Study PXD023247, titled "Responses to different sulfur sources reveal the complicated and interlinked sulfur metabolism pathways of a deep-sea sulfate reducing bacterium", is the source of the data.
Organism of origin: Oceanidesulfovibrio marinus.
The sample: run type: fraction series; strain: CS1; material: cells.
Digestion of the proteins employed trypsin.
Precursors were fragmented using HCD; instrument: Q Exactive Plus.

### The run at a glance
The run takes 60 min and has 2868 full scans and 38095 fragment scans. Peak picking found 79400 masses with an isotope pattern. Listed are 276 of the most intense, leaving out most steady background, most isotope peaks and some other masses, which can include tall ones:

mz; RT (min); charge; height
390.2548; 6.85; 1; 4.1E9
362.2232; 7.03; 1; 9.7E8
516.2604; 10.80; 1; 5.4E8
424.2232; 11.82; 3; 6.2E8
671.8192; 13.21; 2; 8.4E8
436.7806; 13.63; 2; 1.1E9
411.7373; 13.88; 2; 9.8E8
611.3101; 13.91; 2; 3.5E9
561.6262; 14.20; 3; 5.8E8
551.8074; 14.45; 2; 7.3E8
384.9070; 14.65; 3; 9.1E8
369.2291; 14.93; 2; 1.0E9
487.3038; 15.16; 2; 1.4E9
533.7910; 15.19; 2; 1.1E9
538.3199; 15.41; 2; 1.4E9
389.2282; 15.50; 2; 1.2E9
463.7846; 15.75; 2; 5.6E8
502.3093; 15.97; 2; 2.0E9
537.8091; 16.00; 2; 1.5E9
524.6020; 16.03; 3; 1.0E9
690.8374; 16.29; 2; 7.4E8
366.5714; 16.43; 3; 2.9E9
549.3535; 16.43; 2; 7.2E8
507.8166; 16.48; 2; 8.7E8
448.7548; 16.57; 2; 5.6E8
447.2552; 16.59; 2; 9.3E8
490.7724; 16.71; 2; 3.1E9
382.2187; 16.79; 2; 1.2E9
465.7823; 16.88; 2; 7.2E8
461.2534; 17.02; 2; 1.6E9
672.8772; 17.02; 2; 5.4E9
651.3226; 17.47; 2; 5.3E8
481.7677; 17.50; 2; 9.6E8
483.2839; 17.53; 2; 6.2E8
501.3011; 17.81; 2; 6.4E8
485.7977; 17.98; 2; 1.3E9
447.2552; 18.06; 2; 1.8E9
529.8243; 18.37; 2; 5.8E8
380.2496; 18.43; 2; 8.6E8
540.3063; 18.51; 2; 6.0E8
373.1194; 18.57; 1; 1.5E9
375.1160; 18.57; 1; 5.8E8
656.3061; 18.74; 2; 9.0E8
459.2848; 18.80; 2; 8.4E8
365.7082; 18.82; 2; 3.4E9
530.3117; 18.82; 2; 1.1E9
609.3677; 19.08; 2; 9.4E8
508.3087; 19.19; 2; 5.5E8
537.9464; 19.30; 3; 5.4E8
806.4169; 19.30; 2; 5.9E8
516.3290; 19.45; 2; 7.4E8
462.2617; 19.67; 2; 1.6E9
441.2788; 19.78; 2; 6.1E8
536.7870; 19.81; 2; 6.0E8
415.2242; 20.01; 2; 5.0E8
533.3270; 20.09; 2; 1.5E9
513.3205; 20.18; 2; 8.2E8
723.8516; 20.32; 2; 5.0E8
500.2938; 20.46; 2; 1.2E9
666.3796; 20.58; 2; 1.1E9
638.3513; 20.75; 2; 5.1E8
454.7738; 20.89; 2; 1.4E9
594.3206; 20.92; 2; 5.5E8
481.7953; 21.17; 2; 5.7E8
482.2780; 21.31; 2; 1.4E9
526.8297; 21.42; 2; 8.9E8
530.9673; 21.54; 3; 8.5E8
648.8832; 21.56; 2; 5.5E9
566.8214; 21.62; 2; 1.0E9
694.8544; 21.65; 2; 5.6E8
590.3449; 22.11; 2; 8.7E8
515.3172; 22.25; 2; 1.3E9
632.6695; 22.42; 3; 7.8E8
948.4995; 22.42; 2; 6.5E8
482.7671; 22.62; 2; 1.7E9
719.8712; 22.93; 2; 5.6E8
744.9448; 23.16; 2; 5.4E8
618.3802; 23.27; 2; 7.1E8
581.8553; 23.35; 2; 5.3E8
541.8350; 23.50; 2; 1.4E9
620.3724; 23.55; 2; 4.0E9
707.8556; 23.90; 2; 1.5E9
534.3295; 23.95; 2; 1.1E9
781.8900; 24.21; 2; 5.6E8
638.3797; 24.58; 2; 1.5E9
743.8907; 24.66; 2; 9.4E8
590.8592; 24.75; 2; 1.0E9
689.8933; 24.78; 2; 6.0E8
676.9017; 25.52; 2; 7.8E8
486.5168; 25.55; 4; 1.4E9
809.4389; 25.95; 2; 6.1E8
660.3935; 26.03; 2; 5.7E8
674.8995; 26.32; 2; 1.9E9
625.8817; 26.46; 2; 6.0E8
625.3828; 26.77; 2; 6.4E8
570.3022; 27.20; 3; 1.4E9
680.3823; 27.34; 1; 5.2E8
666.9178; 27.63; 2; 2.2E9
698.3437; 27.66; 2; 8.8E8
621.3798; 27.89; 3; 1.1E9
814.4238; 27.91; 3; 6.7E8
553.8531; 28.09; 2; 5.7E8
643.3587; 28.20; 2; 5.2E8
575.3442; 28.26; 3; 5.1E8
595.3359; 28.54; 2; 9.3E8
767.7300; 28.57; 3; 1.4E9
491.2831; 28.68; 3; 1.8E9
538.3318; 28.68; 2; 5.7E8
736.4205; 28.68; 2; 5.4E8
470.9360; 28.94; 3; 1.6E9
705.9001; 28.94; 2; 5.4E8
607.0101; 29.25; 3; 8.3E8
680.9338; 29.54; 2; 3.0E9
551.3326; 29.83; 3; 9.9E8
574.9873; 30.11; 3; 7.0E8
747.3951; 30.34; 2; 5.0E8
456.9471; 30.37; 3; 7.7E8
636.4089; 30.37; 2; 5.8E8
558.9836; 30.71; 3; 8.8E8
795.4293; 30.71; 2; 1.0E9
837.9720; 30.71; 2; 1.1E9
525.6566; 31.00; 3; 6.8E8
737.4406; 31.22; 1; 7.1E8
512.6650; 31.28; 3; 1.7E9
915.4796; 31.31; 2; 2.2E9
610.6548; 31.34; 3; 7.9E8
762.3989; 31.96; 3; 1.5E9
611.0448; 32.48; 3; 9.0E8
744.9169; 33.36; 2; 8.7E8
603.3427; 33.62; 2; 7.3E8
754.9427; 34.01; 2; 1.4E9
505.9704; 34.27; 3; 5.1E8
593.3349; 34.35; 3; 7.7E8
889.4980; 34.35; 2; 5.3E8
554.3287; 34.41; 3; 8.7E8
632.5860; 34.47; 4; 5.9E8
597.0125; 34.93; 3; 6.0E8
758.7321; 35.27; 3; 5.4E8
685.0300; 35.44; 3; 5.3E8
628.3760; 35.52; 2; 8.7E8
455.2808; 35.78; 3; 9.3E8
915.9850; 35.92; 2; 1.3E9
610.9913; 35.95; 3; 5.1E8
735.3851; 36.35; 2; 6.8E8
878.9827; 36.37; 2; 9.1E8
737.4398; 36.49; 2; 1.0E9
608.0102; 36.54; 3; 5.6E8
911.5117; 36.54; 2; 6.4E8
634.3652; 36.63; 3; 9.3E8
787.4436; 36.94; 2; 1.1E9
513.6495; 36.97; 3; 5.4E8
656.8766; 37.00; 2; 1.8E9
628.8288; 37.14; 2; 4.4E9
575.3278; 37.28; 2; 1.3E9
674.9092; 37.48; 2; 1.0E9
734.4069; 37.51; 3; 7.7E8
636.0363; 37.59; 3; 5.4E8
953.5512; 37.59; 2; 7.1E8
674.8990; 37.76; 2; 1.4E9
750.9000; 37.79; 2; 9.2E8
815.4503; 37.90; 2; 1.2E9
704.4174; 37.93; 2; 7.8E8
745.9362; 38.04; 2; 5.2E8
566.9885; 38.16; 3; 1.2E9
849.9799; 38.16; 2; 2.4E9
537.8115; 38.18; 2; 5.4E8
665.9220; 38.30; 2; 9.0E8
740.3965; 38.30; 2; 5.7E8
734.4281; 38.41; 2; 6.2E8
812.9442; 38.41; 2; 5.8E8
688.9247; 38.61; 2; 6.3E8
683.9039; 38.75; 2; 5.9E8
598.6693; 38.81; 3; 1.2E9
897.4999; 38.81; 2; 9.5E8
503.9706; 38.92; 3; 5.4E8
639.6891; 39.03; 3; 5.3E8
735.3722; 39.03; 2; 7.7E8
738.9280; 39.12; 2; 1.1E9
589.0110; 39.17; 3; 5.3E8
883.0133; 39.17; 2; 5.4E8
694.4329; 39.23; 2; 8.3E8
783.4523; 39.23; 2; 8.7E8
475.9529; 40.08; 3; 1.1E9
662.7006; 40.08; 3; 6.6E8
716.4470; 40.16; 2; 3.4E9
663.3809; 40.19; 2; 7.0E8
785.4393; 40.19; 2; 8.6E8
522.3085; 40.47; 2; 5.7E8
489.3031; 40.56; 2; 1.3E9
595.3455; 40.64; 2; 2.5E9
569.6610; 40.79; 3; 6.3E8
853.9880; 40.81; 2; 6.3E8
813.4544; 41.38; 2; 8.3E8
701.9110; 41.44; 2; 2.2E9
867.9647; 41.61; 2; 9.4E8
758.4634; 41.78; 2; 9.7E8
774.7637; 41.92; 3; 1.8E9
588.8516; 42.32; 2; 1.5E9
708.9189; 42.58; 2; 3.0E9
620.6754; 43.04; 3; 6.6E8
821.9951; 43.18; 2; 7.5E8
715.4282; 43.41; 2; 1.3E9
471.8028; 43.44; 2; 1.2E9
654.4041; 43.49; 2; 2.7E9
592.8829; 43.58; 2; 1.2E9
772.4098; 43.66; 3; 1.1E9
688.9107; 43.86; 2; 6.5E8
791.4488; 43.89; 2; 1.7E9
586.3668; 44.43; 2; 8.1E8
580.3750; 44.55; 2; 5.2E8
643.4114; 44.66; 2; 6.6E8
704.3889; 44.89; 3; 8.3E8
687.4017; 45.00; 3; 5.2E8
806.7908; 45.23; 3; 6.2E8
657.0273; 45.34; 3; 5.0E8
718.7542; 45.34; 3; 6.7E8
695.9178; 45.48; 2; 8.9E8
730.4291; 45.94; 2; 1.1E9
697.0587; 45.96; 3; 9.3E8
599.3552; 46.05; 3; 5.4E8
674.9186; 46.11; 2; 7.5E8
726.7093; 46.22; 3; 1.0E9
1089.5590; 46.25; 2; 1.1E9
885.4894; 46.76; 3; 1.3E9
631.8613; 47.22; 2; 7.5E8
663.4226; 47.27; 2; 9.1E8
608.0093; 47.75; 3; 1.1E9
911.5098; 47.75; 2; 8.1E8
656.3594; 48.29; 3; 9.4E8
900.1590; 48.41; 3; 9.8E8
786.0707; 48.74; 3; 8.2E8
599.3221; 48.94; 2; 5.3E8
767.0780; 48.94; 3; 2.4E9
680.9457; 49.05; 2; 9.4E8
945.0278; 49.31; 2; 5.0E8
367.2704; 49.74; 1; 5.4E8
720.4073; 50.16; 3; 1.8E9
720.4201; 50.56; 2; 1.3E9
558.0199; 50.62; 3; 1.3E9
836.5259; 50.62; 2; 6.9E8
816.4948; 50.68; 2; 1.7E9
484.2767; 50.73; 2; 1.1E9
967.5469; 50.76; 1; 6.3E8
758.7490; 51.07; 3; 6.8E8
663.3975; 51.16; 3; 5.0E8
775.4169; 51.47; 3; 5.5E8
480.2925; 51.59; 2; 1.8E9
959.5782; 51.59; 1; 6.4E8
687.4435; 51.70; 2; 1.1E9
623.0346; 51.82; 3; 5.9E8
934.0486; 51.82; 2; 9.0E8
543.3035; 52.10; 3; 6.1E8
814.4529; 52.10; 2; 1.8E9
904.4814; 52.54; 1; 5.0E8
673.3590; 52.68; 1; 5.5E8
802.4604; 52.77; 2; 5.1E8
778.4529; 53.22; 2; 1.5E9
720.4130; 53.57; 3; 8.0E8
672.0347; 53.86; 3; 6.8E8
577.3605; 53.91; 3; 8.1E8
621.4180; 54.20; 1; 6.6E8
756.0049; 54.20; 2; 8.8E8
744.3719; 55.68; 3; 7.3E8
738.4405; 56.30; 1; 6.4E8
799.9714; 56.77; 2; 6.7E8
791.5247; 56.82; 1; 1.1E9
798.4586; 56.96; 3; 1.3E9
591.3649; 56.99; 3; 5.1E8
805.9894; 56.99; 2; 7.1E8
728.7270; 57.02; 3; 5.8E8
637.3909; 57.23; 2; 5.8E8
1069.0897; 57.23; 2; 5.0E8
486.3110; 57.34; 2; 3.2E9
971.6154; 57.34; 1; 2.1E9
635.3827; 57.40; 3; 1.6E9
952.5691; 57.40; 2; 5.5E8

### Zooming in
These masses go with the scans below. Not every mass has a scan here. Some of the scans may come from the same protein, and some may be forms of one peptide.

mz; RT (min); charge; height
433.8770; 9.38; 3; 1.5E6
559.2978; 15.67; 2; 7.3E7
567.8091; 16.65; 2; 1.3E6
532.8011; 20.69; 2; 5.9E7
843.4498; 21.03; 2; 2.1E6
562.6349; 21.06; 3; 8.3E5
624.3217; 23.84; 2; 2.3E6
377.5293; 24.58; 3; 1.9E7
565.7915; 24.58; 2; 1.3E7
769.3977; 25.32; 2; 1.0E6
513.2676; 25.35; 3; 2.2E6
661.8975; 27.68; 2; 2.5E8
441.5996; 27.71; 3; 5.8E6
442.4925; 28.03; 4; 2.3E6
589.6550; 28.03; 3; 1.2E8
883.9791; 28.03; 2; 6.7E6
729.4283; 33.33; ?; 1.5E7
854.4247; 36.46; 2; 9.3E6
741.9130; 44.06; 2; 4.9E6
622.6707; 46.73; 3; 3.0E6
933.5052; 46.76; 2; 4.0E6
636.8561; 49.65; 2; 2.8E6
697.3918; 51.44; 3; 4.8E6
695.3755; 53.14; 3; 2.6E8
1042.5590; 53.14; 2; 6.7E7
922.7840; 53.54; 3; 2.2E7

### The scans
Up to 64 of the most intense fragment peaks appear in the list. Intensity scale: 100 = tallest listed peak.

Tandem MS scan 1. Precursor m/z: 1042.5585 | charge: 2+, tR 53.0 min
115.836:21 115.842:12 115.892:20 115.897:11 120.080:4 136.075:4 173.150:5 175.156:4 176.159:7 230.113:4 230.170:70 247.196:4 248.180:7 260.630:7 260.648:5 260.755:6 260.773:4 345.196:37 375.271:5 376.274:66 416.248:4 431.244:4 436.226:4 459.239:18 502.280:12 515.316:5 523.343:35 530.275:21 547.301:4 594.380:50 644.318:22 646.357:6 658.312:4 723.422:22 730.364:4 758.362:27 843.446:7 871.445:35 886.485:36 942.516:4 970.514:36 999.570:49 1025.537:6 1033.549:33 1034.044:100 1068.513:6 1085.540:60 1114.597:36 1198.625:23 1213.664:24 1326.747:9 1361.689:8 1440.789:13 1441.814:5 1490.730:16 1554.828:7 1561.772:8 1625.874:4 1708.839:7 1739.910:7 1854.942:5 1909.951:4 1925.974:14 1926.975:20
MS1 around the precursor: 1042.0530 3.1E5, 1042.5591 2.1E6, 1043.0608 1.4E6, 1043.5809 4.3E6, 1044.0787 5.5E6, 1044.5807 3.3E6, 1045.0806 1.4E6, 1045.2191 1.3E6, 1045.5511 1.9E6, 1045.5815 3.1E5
Candidate sequences:
1. [TMT6plex]-DNANNLVDIYEAFK[TMT6plex], probability 99%
Protein: Radical SAM protein (E8L03_05555, A0ABX6NEE4)
Identified fragments:
mz,ion
120.080,imm(F)
136.075,imm(Y)
230.170,whole tag
345.196,b1+
376.274,y1+
431.244,a2+
459.239,b2+
502.280,a3+
523.343,y2+
530.275,b3+
594.380,y3+
644.318,b4+
723.422,y4+
730.364,a5+
758.362,b5+
843.446,a6+
871.445,b6+
886.485,y5+
942.516,a7+
970.514,b7+
999.570,y6+
1033.549,precursor-H2O++
1034.044,precursor-NH3++
1068.513,b8-NH3+
1085.540,b8+
1114.597,y7+
1198.625,b9+
1213.664,y8+
1326.747,y9+
1361.689,b10+
1440.789,y10+
1490.730,b11+
1554.828,y11+
1561.772,b12+
1625.874,y12+
1708.839,b13+
1739.910,y13+

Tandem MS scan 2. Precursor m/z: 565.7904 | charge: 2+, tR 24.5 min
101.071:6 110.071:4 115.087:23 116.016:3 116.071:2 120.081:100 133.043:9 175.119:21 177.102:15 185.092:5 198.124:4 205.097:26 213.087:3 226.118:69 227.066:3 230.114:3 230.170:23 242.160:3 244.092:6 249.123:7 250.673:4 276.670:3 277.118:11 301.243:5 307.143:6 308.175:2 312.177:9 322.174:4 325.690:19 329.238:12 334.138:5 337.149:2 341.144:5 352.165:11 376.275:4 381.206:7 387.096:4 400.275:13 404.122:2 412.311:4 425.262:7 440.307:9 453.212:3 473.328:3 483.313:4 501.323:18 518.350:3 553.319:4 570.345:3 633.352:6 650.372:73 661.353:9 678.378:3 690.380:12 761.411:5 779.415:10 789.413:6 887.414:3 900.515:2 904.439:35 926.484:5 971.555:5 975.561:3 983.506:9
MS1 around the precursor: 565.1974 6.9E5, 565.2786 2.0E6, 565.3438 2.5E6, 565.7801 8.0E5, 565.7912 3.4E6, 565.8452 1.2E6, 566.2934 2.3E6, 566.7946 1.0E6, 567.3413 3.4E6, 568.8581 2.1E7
Candidate sequences:
1. FGFEPQLHR, probability 99%
Protein: Radical SAM protein (E8L03_05555, A0ABX6NEE4)
Identified fragments:
mz,ion
101.071,imm(Q)
110.071,imm(H)
120.081,imm(F)
175.119,y1+
177.102,a2+
198.124,PQ-CO internal
205.097,b2+
226.118,PQ internal
249.123,FE-CO internal
277.118,FE internal
312.177,y2+
325.690,y5++
334.138,GFE internal
352.165,b3+
381.206,y6-H2O++
425.262,y3+
553.319,y4+
633.352,y5-NH3+
650.372,y5+
761.411,y6-H2O+
779.415,y6+
926.484,y7+
983.506,y8+

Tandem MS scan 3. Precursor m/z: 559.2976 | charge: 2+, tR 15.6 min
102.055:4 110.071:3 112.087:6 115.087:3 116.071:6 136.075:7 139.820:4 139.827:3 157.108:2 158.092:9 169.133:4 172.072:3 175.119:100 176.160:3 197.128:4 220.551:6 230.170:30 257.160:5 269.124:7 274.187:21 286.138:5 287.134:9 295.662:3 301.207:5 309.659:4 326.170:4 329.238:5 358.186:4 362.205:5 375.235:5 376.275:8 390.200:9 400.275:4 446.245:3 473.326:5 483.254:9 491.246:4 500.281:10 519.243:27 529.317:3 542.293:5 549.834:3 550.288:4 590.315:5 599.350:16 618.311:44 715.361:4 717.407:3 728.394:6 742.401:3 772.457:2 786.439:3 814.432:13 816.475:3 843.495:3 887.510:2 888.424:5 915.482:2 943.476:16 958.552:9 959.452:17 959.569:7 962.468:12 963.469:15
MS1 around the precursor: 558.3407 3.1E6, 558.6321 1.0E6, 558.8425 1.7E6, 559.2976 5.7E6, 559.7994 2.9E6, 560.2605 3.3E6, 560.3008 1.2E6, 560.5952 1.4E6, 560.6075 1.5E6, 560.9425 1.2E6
Candidate sequences:
1. [TMT6plex]-C[Carbamidomethyl]EVPVER, probability 99%
Protein: Radical SAM protein (E8L03_05555, A0ABX6NEE4)
Identified fragments:
mz,ion
102.055,imm(E)
112.087,imm(R-NH3)
157.108,y1-H2O+
158.092,y1-NH3+
169.133,VP-CO internal
175.119,y1+
197.128,VP internal
230.170,whole tag
287.134,y2-NH3+
326.170,EVP internal
362.205,a1+
390.200,b1+
483.254,y4-NH3+
491.246,a2+
500.281,y4+
519.243,b2+
550.288,precursor-H2O++
590.315,a3+
599.350,y5+
618.311,b3+
715.361,b4+
728.394,y6+
786.439,a5+
814.432,b5+
915.482,a6+
943.476,b6+

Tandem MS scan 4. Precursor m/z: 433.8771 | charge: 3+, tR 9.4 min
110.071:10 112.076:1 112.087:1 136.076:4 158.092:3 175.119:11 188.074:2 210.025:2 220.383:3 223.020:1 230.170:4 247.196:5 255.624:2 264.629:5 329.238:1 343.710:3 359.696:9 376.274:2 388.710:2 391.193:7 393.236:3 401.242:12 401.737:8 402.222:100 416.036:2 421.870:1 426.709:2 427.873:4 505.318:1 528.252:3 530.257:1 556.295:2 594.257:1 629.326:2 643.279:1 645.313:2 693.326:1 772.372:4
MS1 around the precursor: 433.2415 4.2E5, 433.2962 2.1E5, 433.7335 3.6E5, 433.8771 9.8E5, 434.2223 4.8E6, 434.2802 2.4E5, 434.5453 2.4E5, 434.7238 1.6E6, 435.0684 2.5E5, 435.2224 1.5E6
Candidate sequences:
1. [TMT6plex]-YYTDHSER, probability 99%
Protein: Radical SAM protein (E8L03_05555, A0ABX6NEE4)
Identified fragments:
mz,ion
110.071,imm(H)
112.087,imm(R-NH3)
136.076,imm(Y)
158.092,y1-NH3+
175.119,y1+
230.170,whole tag
255.624,y4-H2O++
264.629,y4++
391.193,y3+
393.236,b1+
427.873,precursor-H2O+++
528.252,y4+
556.295,b2+
643.279,y5+
772.372,b4+

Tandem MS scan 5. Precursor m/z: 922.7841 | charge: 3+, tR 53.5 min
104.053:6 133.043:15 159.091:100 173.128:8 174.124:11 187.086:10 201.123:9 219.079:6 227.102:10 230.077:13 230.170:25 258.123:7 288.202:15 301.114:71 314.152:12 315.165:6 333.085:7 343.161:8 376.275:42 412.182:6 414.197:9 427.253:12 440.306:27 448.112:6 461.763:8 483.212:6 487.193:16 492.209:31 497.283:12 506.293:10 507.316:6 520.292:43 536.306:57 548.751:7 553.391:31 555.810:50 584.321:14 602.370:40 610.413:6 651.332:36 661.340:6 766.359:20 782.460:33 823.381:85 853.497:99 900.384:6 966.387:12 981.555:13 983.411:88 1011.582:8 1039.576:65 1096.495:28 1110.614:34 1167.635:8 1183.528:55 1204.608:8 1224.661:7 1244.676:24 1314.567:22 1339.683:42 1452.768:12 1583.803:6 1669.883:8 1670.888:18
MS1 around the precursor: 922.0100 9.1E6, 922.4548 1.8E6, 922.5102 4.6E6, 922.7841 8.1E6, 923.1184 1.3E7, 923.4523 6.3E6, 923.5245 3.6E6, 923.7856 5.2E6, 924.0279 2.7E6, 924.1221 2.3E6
Candidate sequences: not identified

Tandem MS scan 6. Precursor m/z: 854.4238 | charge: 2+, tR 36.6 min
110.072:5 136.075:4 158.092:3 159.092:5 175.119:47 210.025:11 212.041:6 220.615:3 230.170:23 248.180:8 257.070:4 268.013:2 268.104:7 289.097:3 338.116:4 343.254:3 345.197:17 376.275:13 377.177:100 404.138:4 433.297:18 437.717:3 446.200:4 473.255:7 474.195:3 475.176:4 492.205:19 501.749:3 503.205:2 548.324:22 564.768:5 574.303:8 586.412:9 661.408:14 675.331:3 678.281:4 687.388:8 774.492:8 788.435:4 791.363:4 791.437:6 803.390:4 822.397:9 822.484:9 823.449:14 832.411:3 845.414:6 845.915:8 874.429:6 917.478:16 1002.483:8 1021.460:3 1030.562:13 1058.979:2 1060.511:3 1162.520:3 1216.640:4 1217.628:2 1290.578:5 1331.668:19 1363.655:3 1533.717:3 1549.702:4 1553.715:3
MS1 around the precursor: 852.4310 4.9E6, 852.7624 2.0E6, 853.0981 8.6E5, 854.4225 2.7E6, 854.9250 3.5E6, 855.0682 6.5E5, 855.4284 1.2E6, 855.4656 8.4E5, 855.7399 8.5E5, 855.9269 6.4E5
Candidate sequences:
1. [TMT6plex]-DQTITEIWN[Deamidated]SDR, probability 99%
Protein: Radical SAM protein (E8L03_05555, A0ABX6NEE4)
Identified fragments:
mz,ion
158.092,y1-NH3+
159.092,imm(W)
175.119,y1+
230.170,whole tag
345.197,b1+
377.177,y3+
473.255,b2+
474.195,y4-H2O+
475.176,y4-NH3+
492.205,y4+
574.303,b3+
678.281,y5+
687.388,b4+
788.435,b5+
791.363,y6+
845.414,precursor-H2O++
845.915,precursor-NH3++
917.478,b6+
1021.460,y8+
1030.562,b7+
1216.640,b8+
1331.668,b9+
1363.655,y11+
1533.717,b11+

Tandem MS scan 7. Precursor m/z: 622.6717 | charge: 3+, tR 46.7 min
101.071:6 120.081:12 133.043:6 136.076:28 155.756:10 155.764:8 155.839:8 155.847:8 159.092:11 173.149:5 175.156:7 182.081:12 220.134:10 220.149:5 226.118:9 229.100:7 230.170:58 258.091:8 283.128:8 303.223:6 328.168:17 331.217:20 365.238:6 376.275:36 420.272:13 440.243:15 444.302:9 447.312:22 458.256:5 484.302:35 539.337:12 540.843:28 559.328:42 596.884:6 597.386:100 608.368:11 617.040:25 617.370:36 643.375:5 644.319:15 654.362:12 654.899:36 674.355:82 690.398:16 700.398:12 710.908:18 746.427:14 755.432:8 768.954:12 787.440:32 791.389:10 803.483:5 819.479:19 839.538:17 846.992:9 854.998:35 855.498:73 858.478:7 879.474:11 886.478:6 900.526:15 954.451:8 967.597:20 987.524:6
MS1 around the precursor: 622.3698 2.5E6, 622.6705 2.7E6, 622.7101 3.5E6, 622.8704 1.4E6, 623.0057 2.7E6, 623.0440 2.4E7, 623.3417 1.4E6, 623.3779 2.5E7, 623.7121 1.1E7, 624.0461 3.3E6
Candidate sequences:
1. [TMT6plex]-GWIGGWTPQDYK[TMT6plex], probability 90%
Protein: Radical SAM protein (E8L03_05555, A0ABX6NEE4)
Identified fragments:
mz,ion
101.071,imm(Q)
136.076,imm(Y)
159.092,imm(W)
230.170,whole tag
376.275,y1+
440.243,y5++
539.337,y2+
643.375,b4+
654.362,y3+
700.398,b5+
858.478,a6+
879.474,y5+
886.478,b6+
987.524,b7+

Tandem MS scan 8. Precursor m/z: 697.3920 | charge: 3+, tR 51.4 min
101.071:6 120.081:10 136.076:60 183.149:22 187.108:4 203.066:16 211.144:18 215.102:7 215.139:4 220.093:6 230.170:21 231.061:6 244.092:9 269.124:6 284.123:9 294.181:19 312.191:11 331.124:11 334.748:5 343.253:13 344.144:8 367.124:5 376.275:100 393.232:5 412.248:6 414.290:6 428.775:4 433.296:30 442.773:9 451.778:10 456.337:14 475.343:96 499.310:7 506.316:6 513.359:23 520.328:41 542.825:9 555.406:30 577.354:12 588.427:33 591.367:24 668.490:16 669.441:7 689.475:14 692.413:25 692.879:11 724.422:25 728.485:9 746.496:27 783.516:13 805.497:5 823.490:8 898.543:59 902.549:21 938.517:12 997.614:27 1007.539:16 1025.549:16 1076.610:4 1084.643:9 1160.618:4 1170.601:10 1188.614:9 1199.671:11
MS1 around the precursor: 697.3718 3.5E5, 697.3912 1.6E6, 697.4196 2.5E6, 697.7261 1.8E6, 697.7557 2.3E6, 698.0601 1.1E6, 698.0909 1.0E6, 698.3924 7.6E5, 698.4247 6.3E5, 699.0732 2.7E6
Candidate sequences:
1. [TMT6plex]-YIAFVDSYPLTASGK[TMT6plex], probability 99%
Protein: AMP-binding protein (E8L03_16670, A0ABX6NLF6)
Identified fragments:
mz,ion
120.081,imm(F)
136.076,imm(Y)
183.149,PL-CO internal
187.108,VD-CO internal
203.066,DS internal
211.144,PL internal
215.102,VD internal
215.139,LT internal
230.170,whole tag
294.181,PLT-H2O internal
312.191,PLT internal
376.275,y1+
393.232,b1+
433.296,y2+
442.773,y7-H2O++
451.778,y7++
506.316,b2+
520.328,y3+
577.354,b3+
591.367,y4+
692.413,y5+
724.422,b4+
805.497,y6+
823.490,b5+
902.549,y7+
938.517,b6+
1007.539,b7-H2O+
1025.549,b7+
1160.618,a8+
1170.601,b8-H2O+
1188.614,b8+

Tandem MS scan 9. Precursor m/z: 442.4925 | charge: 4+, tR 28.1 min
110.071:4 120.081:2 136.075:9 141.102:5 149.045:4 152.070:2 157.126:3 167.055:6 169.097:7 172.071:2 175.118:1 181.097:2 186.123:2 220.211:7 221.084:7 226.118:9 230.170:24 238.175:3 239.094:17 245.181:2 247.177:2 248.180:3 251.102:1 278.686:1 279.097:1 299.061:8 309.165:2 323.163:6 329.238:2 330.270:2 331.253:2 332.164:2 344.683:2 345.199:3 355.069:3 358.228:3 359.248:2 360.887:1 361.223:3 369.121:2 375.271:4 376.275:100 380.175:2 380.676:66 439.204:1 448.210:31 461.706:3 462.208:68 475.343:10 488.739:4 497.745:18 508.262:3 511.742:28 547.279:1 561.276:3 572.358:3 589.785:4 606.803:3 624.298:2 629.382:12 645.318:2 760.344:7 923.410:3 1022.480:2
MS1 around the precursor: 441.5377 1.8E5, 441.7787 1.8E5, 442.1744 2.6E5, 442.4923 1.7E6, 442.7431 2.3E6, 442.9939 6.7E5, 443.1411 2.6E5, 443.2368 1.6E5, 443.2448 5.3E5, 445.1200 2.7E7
Candidate sequences:
1. [TMT6plex]-DYHDYVVGNVK[TMT6plex], probability 99%
Protein: Radical SAM protein (E8L03_05555, A0ABX6NEE4)
Identified fragments:
mz,ion
110.071,imm(H)
136.075,imm(Y)
172.071,GN internal
230.170,whole tag
238.175,y2++
251.102,DY-CO internal
279.097,DY internal
323.163,b3++
345.199,b1+
359.248,y1-NH3+
376.275,y1+
380.676,b4++
462.208,b5++
475.343,y2+
508.262,b2+
511.742,b6++
561.276,b7++
572.358,y3-NH3+
589.785,b8++
629.382,y4-NH3+
645.318,b3+
760.344,b4+
923.410,b5+
1022.480,b6+

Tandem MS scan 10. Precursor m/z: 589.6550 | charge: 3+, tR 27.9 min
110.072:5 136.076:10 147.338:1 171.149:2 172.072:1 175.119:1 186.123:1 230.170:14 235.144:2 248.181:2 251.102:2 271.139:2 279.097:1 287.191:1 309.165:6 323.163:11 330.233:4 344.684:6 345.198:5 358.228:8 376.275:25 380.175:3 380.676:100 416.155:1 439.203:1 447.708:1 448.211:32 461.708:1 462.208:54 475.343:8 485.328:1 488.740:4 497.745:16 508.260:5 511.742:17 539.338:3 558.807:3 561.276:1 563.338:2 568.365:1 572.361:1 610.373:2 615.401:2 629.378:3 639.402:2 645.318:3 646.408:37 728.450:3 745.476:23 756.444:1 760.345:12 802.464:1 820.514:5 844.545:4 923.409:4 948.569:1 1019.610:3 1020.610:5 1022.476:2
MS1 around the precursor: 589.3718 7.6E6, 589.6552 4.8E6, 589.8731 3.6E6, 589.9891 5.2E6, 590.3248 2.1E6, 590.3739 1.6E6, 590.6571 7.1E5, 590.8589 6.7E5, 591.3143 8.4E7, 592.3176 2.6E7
The same neutral mass as scan 9, at another charge and at about the same time. Recurring here: scan 9's b4++, b5+, b5++, b6+, b6++, b7++, y1+ and y2+.
Candidate sequences:
1. [TMT6plex]-DYHDYVVGNVK[TMT6plex], probability 99%
Protein: Radical SAM protein (E8L03_05555, A0ABX6NEE4)
Identified fragments:
mz,ion
110.072,imm(H)
136.076,imm(Y)
172.072,GN internal
230.170,whole tag
251.102,DY-CO internal
271.139,VGN internal
279.097,DY internal
323.163,b3++
345.198,b1+
376.275,y1+
380.676,b4++
416.155,YHD internal
462.208,b5++
475.343,y2+
508.260,b2+
511.742,b6++
561.276,b7++
572.361,y3-NH3+
629.378,y4-NH3+
645.318,b3+
646.408,y4+
728.450,y5-NH3+
745.476,y5+
760.345,b4+
844.545,y6+
923.409,b5+
1022.476,b6+

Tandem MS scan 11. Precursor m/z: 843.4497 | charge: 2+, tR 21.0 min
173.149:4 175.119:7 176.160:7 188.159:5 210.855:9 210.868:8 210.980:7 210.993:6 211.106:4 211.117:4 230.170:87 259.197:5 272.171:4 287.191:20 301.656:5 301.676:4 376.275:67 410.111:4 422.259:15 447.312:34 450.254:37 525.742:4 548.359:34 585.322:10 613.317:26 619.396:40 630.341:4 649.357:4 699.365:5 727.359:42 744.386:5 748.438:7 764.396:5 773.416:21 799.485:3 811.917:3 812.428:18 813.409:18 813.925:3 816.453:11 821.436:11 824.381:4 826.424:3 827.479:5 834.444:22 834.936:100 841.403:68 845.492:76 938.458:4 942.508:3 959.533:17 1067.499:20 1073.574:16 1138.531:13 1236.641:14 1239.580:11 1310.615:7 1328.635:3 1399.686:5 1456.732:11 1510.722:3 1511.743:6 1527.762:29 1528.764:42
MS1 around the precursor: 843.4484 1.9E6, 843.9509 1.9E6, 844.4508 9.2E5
Candidate sequences:
1. [TMT6plex]-GYYNNPEATAK[TMT6plex], probability 99%
Protein: AMP-binding protein (E8L03_16670, A0ABX6NLF6)
Identified fragments:
mz,ion
230.170,whole tag
259.197,a1+
287.191,b1+
376.275,y1+
422.259,a2+
447.312,y2+
450.254,b2+
548.359,y3+
585.322,a3+
613.317,b3+
619.396,y4+
699.365,a4+
727.359,b4+
748.438,y5+
813.409,a5+
824.381,b5-NH3+
827.479,y6-H2O+
834.444,precursor-H2O++
834.936,precursor-NH3++
841.403,b5+
845.492,y6+
938.458,b6+
942.508,y7-NH3+
959.533,y7+
1067.499,b7+
1073.574,y8+
1138.531,b8+
1236.641,y9+
1239.580,b9+
1310.615,b10+

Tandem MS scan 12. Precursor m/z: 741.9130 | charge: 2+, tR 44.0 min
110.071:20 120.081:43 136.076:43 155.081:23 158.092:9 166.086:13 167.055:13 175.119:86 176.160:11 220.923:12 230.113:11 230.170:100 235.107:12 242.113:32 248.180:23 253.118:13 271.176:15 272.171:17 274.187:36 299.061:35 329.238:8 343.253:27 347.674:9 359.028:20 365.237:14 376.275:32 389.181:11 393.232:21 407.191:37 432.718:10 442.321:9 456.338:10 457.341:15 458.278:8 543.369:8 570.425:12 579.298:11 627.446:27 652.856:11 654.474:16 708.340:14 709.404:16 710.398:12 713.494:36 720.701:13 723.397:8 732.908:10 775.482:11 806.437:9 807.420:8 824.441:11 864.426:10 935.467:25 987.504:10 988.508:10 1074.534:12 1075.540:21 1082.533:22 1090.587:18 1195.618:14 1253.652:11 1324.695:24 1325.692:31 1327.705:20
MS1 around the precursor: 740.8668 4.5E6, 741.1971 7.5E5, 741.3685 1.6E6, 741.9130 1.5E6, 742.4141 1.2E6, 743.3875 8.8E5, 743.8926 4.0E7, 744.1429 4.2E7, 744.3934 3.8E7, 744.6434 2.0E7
Candidate sequences:
1. [TMT6plex]-YGEEVGAFIIR, probability 99%
Protein: AMP-binding protein (E8L03_16670, A0ABX6NLF6)
Identified fragments:
mz,ion
120.081,imm(F)
136.076,imm(Y)
158.092,y1-NH3+
175.119,y1+
230.170,whole tag
271.176,y2-NH3+
365.237,a1+
393.232,b1+
579.298,b3+
708.340,b4+
732.908,precursor-H2O++
775.482,y7+
864.426,b6+
935.467,b7+
1082.533,b8+
1090.587,y10+
1195.618,b9+

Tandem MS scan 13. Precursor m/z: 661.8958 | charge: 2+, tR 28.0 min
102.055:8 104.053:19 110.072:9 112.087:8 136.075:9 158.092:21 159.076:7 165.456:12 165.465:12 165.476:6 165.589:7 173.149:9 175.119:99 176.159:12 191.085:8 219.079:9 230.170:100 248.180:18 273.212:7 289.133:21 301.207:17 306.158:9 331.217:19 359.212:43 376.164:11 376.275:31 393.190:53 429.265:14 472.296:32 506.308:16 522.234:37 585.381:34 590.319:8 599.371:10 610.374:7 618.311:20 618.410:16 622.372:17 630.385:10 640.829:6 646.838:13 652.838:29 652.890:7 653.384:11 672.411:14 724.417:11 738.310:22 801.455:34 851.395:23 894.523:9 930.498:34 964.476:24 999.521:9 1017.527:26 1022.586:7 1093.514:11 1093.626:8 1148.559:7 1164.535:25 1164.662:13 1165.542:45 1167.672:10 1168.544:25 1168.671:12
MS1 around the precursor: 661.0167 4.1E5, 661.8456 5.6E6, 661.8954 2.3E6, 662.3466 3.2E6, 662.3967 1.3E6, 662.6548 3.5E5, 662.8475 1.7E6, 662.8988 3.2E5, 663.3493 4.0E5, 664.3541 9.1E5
Candidate sequences:
1. [TMT6plex]-AQGINSFK[TMT6plex], probability 90%
Protein: Radical SAM protein (E8L03_05555, A0ABX6NEE4)
Identified fragments:
mz,ion
230.170,whole tag
273.212,a1+
301.207,b1+
376.275,y1+
429.265,b2+
599.371,b4+
610.374,y3+
652.890,precursor-H2O++
653.384,precursor-NH3++
724.417,y4+
894.523,y6+
1022.586,y7+
Likely interfering peptide: [TMT6plex]-ELLSEESMR [z=2] - y1+ 175.119, y2+ 306.158, y3+ 393.190, b2+ 472.296, y4+ 522.234, b3+ 585.381, b4+ 672.411, y6+ 738.310, b5+ 801.455, y7+ 851.395, b6+ 930.498, y8+ 964.476, b7+ 1017.527

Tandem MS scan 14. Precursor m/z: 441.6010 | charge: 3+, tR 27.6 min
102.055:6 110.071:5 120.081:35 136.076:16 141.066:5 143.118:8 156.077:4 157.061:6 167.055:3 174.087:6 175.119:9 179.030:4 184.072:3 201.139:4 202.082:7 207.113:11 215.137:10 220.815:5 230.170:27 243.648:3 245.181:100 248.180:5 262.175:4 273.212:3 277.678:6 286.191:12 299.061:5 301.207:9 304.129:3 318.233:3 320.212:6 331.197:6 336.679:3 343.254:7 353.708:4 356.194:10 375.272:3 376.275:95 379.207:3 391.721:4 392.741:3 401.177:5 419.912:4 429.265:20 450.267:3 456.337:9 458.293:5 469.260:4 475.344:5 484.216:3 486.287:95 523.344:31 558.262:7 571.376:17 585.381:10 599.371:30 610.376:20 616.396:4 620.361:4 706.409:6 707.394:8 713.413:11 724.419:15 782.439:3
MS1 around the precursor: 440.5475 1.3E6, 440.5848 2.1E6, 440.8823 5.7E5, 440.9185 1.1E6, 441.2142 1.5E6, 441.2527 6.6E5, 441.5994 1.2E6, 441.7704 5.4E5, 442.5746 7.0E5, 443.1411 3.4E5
The same neutral mass as scan 13, in a different charge state and at about the same time. The peaks in common include that scan's b1+, b2+, b4+, y1+, y3+ and y4+.
Candidate sequences:
1. [TMT6plex]-AQGINSFK[TMT6plex], probability 99%
Protein: Radical SAM protein (E8L03_05555, A0ABX6NEE4)
Identified fragments:
mz,ion
120.081,imm(F)
174.087,NS-CO internal
184.072,NS-H2O internal
202.082,NS internal
230.170,whole tag
262.175,y2++
273.212,a1+
301.207,b1+
353.708,y4-H2O++
376.275,y1+
429.265,b2+
458.293,a3+
469.260,b3-NH3+
486.287,b3+
523.344,y2+
571.376,a4+
599.371,b4+
610.376,y3+
706.409,y4-H2O+
707.394,y4-NH3+
713.413,b5+
724.419,y4+
782.439,b6-H2O+

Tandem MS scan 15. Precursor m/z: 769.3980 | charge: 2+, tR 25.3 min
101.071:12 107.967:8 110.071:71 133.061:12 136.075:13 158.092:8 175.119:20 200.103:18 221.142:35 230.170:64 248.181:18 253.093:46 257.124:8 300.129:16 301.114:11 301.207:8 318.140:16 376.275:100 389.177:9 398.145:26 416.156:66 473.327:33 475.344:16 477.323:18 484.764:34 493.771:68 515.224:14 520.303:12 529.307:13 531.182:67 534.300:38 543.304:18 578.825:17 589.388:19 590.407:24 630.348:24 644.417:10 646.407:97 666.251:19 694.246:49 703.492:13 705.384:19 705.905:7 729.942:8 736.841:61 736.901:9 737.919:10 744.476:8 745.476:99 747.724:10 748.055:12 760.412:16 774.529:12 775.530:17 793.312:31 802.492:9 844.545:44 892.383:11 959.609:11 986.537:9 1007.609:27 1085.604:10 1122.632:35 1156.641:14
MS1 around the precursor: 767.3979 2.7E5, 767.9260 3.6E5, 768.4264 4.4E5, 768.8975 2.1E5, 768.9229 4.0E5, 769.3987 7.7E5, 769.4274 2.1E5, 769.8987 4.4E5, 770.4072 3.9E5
Relative to scan 9, the neutral mass is about 229.16 Da lighter. Recurring here: that scan's y1+ and y2+. Shifted by that mass: scan 9's b3+ to 416.156, b4+ to 531.182, b5+ to 694.246, b6+ to 793.312.
Candidate sequences:
1. DYHDYVVGNVK[TMT6plex], probability 99%
Protein: Radical SAM protein (E8L03_05555, A0ABX6NEE4)
Identified fragments:
mz,ion
110.071,imm(H)
136.075,imm(Y)
230.170,whole tag
253.093,HD internal
376.275,y1+
398.145,b3-H2O+
416.156,b3+
475.344,y2+
515.224,HDYV internal
531.182,b4+
589.388,y3+
630.348,y9++
646.407,y4+
666.251,a5+
694.246,b5+
745.476,y5+
793.312,b6+
844.545,y6+
892.383,b7+
1007.609,y7+
1122.632,y8+

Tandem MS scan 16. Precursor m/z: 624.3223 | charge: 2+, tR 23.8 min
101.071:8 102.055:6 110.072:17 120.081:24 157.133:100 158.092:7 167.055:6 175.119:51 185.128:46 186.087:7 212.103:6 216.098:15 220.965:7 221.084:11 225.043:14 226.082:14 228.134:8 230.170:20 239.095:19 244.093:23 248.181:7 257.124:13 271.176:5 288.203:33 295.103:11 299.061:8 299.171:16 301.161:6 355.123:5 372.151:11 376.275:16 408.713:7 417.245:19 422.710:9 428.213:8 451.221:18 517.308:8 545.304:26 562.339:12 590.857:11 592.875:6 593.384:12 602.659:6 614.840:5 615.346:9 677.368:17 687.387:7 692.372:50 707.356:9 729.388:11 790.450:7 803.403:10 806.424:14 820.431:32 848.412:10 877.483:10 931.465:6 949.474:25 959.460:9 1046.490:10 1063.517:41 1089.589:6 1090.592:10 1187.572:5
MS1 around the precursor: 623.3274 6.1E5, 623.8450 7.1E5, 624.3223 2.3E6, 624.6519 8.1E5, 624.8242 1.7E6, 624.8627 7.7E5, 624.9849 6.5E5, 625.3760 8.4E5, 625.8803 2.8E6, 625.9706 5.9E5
Candidate sequences:
1. ALNEQFQELR, probability 99%
Protein: Radical SAM protein (E8L03_05555, A0ABX6NEE4)
Identified fragments:
mz,ion
101.071,imm(Q)
102.055,imm(E)
120.081,imm(F)
157.133,a2+
158.092,y1-NH3+
175.119,y1+
185.128,b2+
216.098,NE-CO internal
226.082,NE-H2O internal
228.134,LN internal
244.093,NE internal
271.176,a3+
288.203,y2+
299.171,b3+
372.151,NEQ internal
417.245,y3+
428.213,b4+
545.304,y4+
692.372,y5+
803.403,y6-NH3+
820.431,y6+
931.465,y7-H2O+
949.474,y7+
1046.490,y8-NH3+
1063.517,y8+

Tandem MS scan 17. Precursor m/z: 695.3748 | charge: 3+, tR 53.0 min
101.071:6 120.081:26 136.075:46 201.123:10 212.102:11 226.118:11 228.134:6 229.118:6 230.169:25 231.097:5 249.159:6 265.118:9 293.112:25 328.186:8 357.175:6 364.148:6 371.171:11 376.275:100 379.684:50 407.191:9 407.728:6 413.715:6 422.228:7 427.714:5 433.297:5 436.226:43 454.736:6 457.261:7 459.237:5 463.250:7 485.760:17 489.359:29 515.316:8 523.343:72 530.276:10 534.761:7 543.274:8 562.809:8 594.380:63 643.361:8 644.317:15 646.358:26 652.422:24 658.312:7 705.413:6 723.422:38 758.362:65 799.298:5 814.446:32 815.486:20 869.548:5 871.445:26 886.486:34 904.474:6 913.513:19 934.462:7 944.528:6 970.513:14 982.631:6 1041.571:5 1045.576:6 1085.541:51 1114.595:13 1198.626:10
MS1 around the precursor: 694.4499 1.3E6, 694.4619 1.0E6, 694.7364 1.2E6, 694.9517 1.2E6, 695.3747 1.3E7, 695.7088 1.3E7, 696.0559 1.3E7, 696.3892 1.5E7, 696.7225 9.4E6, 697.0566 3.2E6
Same neutral mass as scan 1, at another charge and at about the same time. The peaks in common include that scan's b8+, b9+, y1+, y2+, y3+, y4+, y5+ and y7+.
Candidate sequences:
1. [TMT6plex]-DNANNLVDIYEAFK[TMT6plex], probability 99%
Protein: Radical SAM protein (E8L03_05555, A0ABX6NEE4)
Identified fragments:
mz,ion
120.081,imm(F)
136.075,imm(Y)
201.123,DI-CO internal
228.134,NL internal
229.118,DI internal
230.169,whole tag
265.118,YE-CO internal
293.112,YE internal
328.186,LVD internal
364.148,YEA internal
376.275,y1+
459.237,b2+
523.343,y2+
530.276,b3+
594.380,y3+
644.317,b4+
705.413,y4-H2O+
723.422,y4+
758.362,b5+
871.445,b6+
886.486,y5+
970.513,b7+
1085.541,b8+
1114.595,y7+
1198.626,b9+
Likely interfering peptide: [TMT6plex]-WVMPAVQTEYYIK[TMT6plex] [z=3] - y2+ 489.359, b2+ 515.316, b3+ 646.358, y3+ 652.422, b5+ 814.446, y4+ 815.486, b6+ 913.513, y5+ 944.528, b7+ 1041.571, y6+ 1045.576

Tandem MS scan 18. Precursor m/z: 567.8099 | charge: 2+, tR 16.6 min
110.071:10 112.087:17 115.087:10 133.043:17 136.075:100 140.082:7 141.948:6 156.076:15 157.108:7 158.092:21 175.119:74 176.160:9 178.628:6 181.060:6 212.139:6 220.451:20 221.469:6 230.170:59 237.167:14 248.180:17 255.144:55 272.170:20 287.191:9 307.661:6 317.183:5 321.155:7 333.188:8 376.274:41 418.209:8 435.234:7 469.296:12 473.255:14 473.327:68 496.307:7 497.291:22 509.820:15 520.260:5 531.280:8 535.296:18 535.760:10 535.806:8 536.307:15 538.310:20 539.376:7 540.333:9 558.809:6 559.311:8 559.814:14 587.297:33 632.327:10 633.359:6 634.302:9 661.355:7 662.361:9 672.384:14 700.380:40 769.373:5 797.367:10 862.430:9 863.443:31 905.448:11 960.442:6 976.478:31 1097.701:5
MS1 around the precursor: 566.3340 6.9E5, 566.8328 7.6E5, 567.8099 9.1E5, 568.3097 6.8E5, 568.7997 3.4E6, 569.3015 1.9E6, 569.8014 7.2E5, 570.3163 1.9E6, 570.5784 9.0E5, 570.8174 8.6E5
Candidate sequences:
1. [TMT6plex]-GGENIYPR, probability 99%
Protein: AMP-binding protein (E8L03_16670, A0ABX6NLF6)
Identified fragments:
mz,ion
112.087,imm(R-NH3)
136.075,imm(Y)
157.108,y1-H2O+
158.092,y1-NH3+
175.119,y1+
230.170,whole tag
255.144,y2-NH3+
272.170,y2+
287.191,b1+
418.209,y3-NH3+
435.234,y3+
473.255,b3+
587.297,b4+
662.361,y5+
672.384,a5+
700.380,b5+
863.443,b6+

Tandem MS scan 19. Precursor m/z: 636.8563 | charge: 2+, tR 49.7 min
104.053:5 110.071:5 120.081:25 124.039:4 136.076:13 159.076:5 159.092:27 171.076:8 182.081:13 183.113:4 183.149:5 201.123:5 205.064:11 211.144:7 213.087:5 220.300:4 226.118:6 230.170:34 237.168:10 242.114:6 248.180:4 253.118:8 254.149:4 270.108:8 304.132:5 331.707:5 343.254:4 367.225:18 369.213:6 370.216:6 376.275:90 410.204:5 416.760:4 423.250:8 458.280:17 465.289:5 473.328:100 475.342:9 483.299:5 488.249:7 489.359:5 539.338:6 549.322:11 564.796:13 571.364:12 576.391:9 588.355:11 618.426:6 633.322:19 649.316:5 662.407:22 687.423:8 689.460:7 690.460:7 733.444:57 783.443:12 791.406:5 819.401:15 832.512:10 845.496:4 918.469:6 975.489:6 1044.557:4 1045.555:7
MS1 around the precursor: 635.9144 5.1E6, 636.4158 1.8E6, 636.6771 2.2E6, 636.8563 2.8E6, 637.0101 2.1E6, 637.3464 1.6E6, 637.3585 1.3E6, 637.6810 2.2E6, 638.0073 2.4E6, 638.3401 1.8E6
Candidate sequences: not identified

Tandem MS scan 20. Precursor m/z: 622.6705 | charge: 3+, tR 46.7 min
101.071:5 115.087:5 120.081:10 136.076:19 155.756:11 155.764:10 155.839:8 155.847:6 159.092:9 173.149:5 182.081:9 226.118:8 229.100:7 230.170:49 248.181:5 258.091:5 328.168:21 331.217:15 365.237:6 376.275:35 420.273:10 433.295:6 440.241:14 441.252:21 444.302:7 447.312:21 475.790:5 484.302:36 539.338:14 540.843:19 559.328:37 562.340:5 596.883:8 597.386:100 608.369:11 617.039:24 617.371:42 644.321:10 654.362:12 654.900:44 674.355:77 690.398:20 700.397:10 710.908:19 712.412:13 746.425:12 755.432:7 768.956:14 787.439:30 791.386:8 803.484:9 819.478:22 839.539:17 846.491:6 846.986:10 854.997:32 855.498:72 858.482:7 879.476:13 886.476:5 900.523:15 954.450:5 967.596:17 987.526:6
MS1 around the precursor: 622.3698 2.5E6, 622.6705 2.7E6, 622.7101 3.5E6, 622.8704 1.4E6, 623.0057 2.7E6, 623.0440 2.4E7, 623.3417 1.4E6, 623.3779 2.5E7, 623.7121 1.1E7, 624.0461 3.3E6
The same precursor as scan 7 and at about the same time. The peaks in common include scan 7's b5+, b6+, b7+, y1+, y2+, y3+, y5+ and y5++.
Candidate sequences:
1. [TMT6plex]-GWIGGWTPQDYK[TMT6plex], probability 90%
Protein: Radical SAM protein (E8L03_05555, A0ABX6NEE4)
Identified fragments:
mz,ion
101.071,imm(Q)
136.076,imm(Y)
159.092,imm(W)
230.170,whole tag
376.275,y1+
440.241,y5++
539.338,y2+
654.362,y3+
700.397,b5+
858.482,a6+
879.476,y5+
886.476,b6+
987.526,b7+

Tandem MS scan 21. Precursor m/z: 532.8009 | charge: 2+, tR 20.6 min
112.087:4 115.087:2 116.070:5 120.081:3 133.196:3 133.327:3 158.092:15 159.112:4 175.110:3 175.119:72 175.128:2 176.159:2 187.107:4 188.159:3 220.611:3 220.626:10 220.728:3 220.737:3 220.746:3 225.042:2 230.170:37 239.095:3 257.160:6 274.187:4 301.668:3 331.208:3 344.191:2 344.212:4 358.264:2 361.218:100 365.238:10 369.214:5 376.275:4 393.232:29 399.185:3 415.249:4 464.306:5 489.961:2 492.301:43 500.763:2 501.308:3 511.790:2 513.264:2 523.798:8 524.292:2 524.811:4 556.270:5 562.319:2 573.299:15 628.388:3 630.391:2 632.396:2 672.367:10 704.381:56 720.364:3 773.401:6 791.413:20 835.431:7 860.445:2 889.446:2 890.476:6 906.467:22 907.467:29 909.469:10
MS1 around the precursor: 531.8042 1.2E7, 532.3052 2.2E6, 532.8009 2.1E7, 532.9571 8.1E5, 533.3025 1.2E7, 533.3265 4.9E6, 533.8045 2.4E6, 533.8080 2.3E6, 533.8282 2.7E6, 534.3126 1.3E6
Candidate sequences:
1. [TMT6plex]-YVPDSVR, probability 98%
Protein: CvpA family protein (E8L03_06840, A0ABX6NDH9)
Identified fragments:
mz,ion
112.087,imm(R-NH3)
158.092,y1-NH3+
159.112,SV-CO internal
175.119,y1+
187.107,SV internal
230.170,whole tag
257.160,y2-NH3+
274.187,y2+
344.191,y3-NH3+
361.218,y3+
365.238,a1+
393.232,b1+
399.185,VPDS internal
464.306,a2+
492.301,b2+
523.798,precursor-H2O++
524.292,precursor-NH3++
556.270,y5-NH3+
573.299,y5+
672.367,y6+
704.381,b4+
773.401,b5-H2O+
791.413,b5+
890.476,b6+

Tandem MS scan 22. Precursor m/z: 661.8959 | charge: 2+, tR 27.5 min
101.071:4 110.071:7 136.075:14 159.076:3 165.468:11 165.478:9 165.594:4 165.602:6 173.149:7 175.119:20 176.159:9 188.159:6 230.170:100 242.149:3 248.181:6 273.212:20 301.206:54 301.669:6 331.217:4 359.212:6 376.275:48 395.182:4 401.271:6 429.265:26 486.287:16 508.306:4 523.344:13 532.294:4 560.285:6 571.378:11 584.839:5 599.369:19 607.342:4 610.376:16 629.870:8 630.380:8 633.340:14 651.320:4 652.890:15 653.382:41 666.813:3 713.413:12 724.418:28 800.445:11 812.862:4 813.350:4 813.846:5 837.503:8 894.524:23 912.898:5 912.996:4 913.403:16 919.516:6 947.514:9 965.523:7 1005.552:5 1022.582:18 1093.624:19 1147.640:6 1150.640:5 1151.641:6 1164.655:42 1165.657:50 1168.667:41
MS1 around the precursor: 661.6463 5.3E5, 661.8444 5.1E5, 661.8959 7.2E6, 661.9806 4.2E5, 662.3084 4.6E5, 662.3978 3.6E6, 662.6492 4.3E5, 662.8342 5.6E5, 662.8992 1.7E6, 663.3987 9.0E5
Same precursor as scan 13. Shared peaks include scan 13's b1+, b2+, b4+, y1+, y3+, y4+, y6+ and y7+.
Candidate sequences:
1. [TMT6plex]-AQGINSFK[TMT6plex], probability 99%
Protein: Radical SAM protein (E8L03_05555, A0ABX6NEE4)
Identified fragments:
mz,ion
101.071,imm(Q)
230.170,whole tag
273.212,a1+
301.206,b1+
376.275,y1+
401.271,a2+
429.265,b2+
486.287,b3+
523.344,y2+
571.378,a4+
599.369,b4+
610.376,y3+
652.890,precursor-H2O++
653.382,precursor-NH3++
713.413,b5+
724.418,y4+
800.445,b6+
837.503,y5+
894.524,y6+
919.516,a7+
947.514,b7+
1005.552,y7-NH3+
1022.582,y7+

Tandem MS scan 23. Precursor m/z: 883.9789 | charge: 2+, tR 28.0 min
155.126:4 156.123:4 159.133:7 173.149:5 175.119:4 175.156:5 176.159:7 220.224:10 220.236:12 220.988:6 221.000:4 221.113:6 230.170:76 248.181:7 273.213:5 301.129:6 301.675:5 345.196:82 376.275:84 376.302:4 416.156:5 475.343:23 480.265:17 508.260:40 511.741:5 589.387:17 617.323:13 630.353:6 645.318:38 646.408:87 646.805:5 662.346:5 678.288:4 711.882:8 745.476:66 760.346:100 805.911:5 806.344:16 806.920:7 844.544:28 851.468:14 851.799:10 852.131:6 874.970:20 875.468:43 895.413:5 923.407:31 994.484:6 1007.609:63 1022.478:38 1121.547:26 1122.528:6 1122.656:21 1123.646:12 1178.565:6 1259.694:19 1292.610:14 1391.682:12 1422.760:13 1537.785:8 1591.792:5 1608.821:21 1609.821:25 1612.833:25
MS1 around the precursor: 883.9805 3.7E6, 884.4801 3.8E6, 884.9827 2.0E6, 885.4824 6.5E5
The same neutral mass as scan 10, in a different charge state and at about the same time. Shared peaks include scan 10's b5+, b6+, b6++, y1+, y2+, y4+, y5+ and y6+.
Candidate sequences:
1. [TMT6plex]-DYHDYVVGNVK[TMT6plex], probability 99%
Protein: Radical SAM protein (E8L03_05555, A0ABX6NEE4)
Identified fragments:
mz,ion
230.170,whole tag
301.129,YH internal
345.196,b1+
376.275,y1+
416.156,YHD internal
475.343,y2+
480.265,a2+
508.260,b2+
511.741,b6++
589.387,y3+
617.323,a3+
630.353,y9++
645.318,b3+
646.408,y4+
646.805,b9++
711.882,y10++
745.476,y5+
760.346,b4+
844.544,y6+
874.970,precursor-H2O++
875.468,precursor-NH3++
895.413,a5+
923.407,b5+
994.484,a6+
1007.609,y7+
1022.478,b6+
1121.547,b7+
1178.565,b8+
1259.694,y9+
1292.610,b9+
1391.682,b10+
1422.760,y10+

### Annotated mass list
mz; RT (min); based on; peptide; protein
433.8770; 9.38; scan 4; [TMT6plex]-YYTDHSER; Radical SAM protein (A0ABX6NEE4)
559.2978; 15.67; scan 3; [TMT6plex]-C[Carbamidomethyl]EVPVER; Radical SAM protein (A0ABX6NEE4)
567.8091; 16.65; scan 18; [TMT6plex]-GGENIYPR; AMP-binding protein (A0ABX6NLF6)
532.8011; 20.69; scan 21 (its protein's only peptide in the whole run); [TMT6plex]-YVPDSVR; CvpA family protein (A0ABX6NDH9) (rests on one peptide)
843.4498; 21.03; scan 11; [TMT6plex]-GYYNNPEATAK[TMT6plex]; AMP-binding protein (A0ABX6NLF6)
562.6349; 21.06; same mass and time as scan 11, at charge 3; [TMT6plex]-GYYNNPEATAK[TMT6plex]; AMP-binding protein (A0ABX6NLF6)
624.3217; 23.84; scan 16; ALNEQFQELR; Radical SAM protein (A0ABX6NEE4)
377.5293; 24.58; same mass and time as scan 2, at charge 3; FGFEPQLHR; Radical SAM protein (A0ABX6NEE4)
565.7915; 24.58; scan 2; FGFEPQLHR; Radical SAM protein (A0ABX6NEE4)
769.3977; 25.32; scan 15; DYHDYVVGNVK[TMT6plex]; Radical SAM protein (A0ABX6NEE4)
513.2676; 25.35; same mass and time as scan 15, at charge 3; DYHDYVVGNVK[TMT6plex]; Radical SAM protein (A0ABX6NEE4)
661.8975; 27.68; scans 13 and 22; [TMT6plex]-AQGINSFK[TMT6plex]; Radical SAM protein (A0ABX6NEE4)
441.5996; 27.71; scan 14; [TMT6plex]-AQGINSFK[TMT6plex]; Radical SAM protein (A0ABX6NEE4)
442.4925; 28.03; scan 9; [TMT6plex]-DYHDYVVGNVK[TMT6plex]; Radical SAM protein (A0ABX6NEE4)
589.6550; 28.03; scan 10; [TMT6plex]-DYHDYVVGNVK[TMT6plex]; Radical SAM protein (A0ABX6NEE4)
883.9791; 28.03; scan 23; [TMT6plex]-DYHDYVVGNVK[TMT6plex]; Radical SAM protein (A0ABX6NEE4)
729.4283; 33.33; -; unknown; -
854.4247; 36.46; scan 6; [TMT6plex]-DQTITEIWN[Deamidated]SDR; Radical SAM protein (A0ABX6NEE4)
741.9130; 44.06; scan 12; [TMT6plex]-YGEEVGAFIIR; AMP-binding protein (A0ABX6NLF6)
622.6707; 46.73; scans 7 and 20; [TMT6plex]-GWIGGWTPQDYK[TMT6plex]; Radical SAM protein (A0ABX6NEE4)
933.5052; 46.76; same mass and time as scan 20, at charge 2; [TMT6plex]-GWIGGWTPQDYK[TMT6plex]; Radical SAM protein (A0ABX6NEE4)
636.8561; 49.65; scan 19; unknown; -
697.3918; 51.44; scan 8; [TMT6plex]-YIAFVDSYPLTASGK[TMT6plex]; AMP-binding protein (A0ABX6NLF6)
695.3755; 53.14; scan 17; [TMT6plex]-DNANNLVDIYEAFK[TMT6plex]; Radical SAM protein (A0ABX6NEE4)
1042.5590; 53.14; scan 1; [TMT6plex]-DNANNLVDIYEAFK[TMT6plex]; Radical SAM protein (A0ABX6NEE4)
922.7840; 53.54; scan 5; unknown; -

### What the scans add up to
- Scans 1, 2, 3, 4, 6, 7, 9, 10, 13, 14, 15, 16, 17, 20, 22 and 23: 9 peptides of Radical SAM protein (E8L03_05555, A0ABX6NEE4). These scans cover residues 92-98, 184-191, 223-236, 266-296, 322-329 and 355-377 of its 403 residues.
- Scans 8, 11, 12 and 18: 4 peptides of AMP-binding protein (E8L03_16670, A0ABX6NLF6). These scans cover residues 403-413, 448-455, 480-490 and 517-531 of its 550 residues.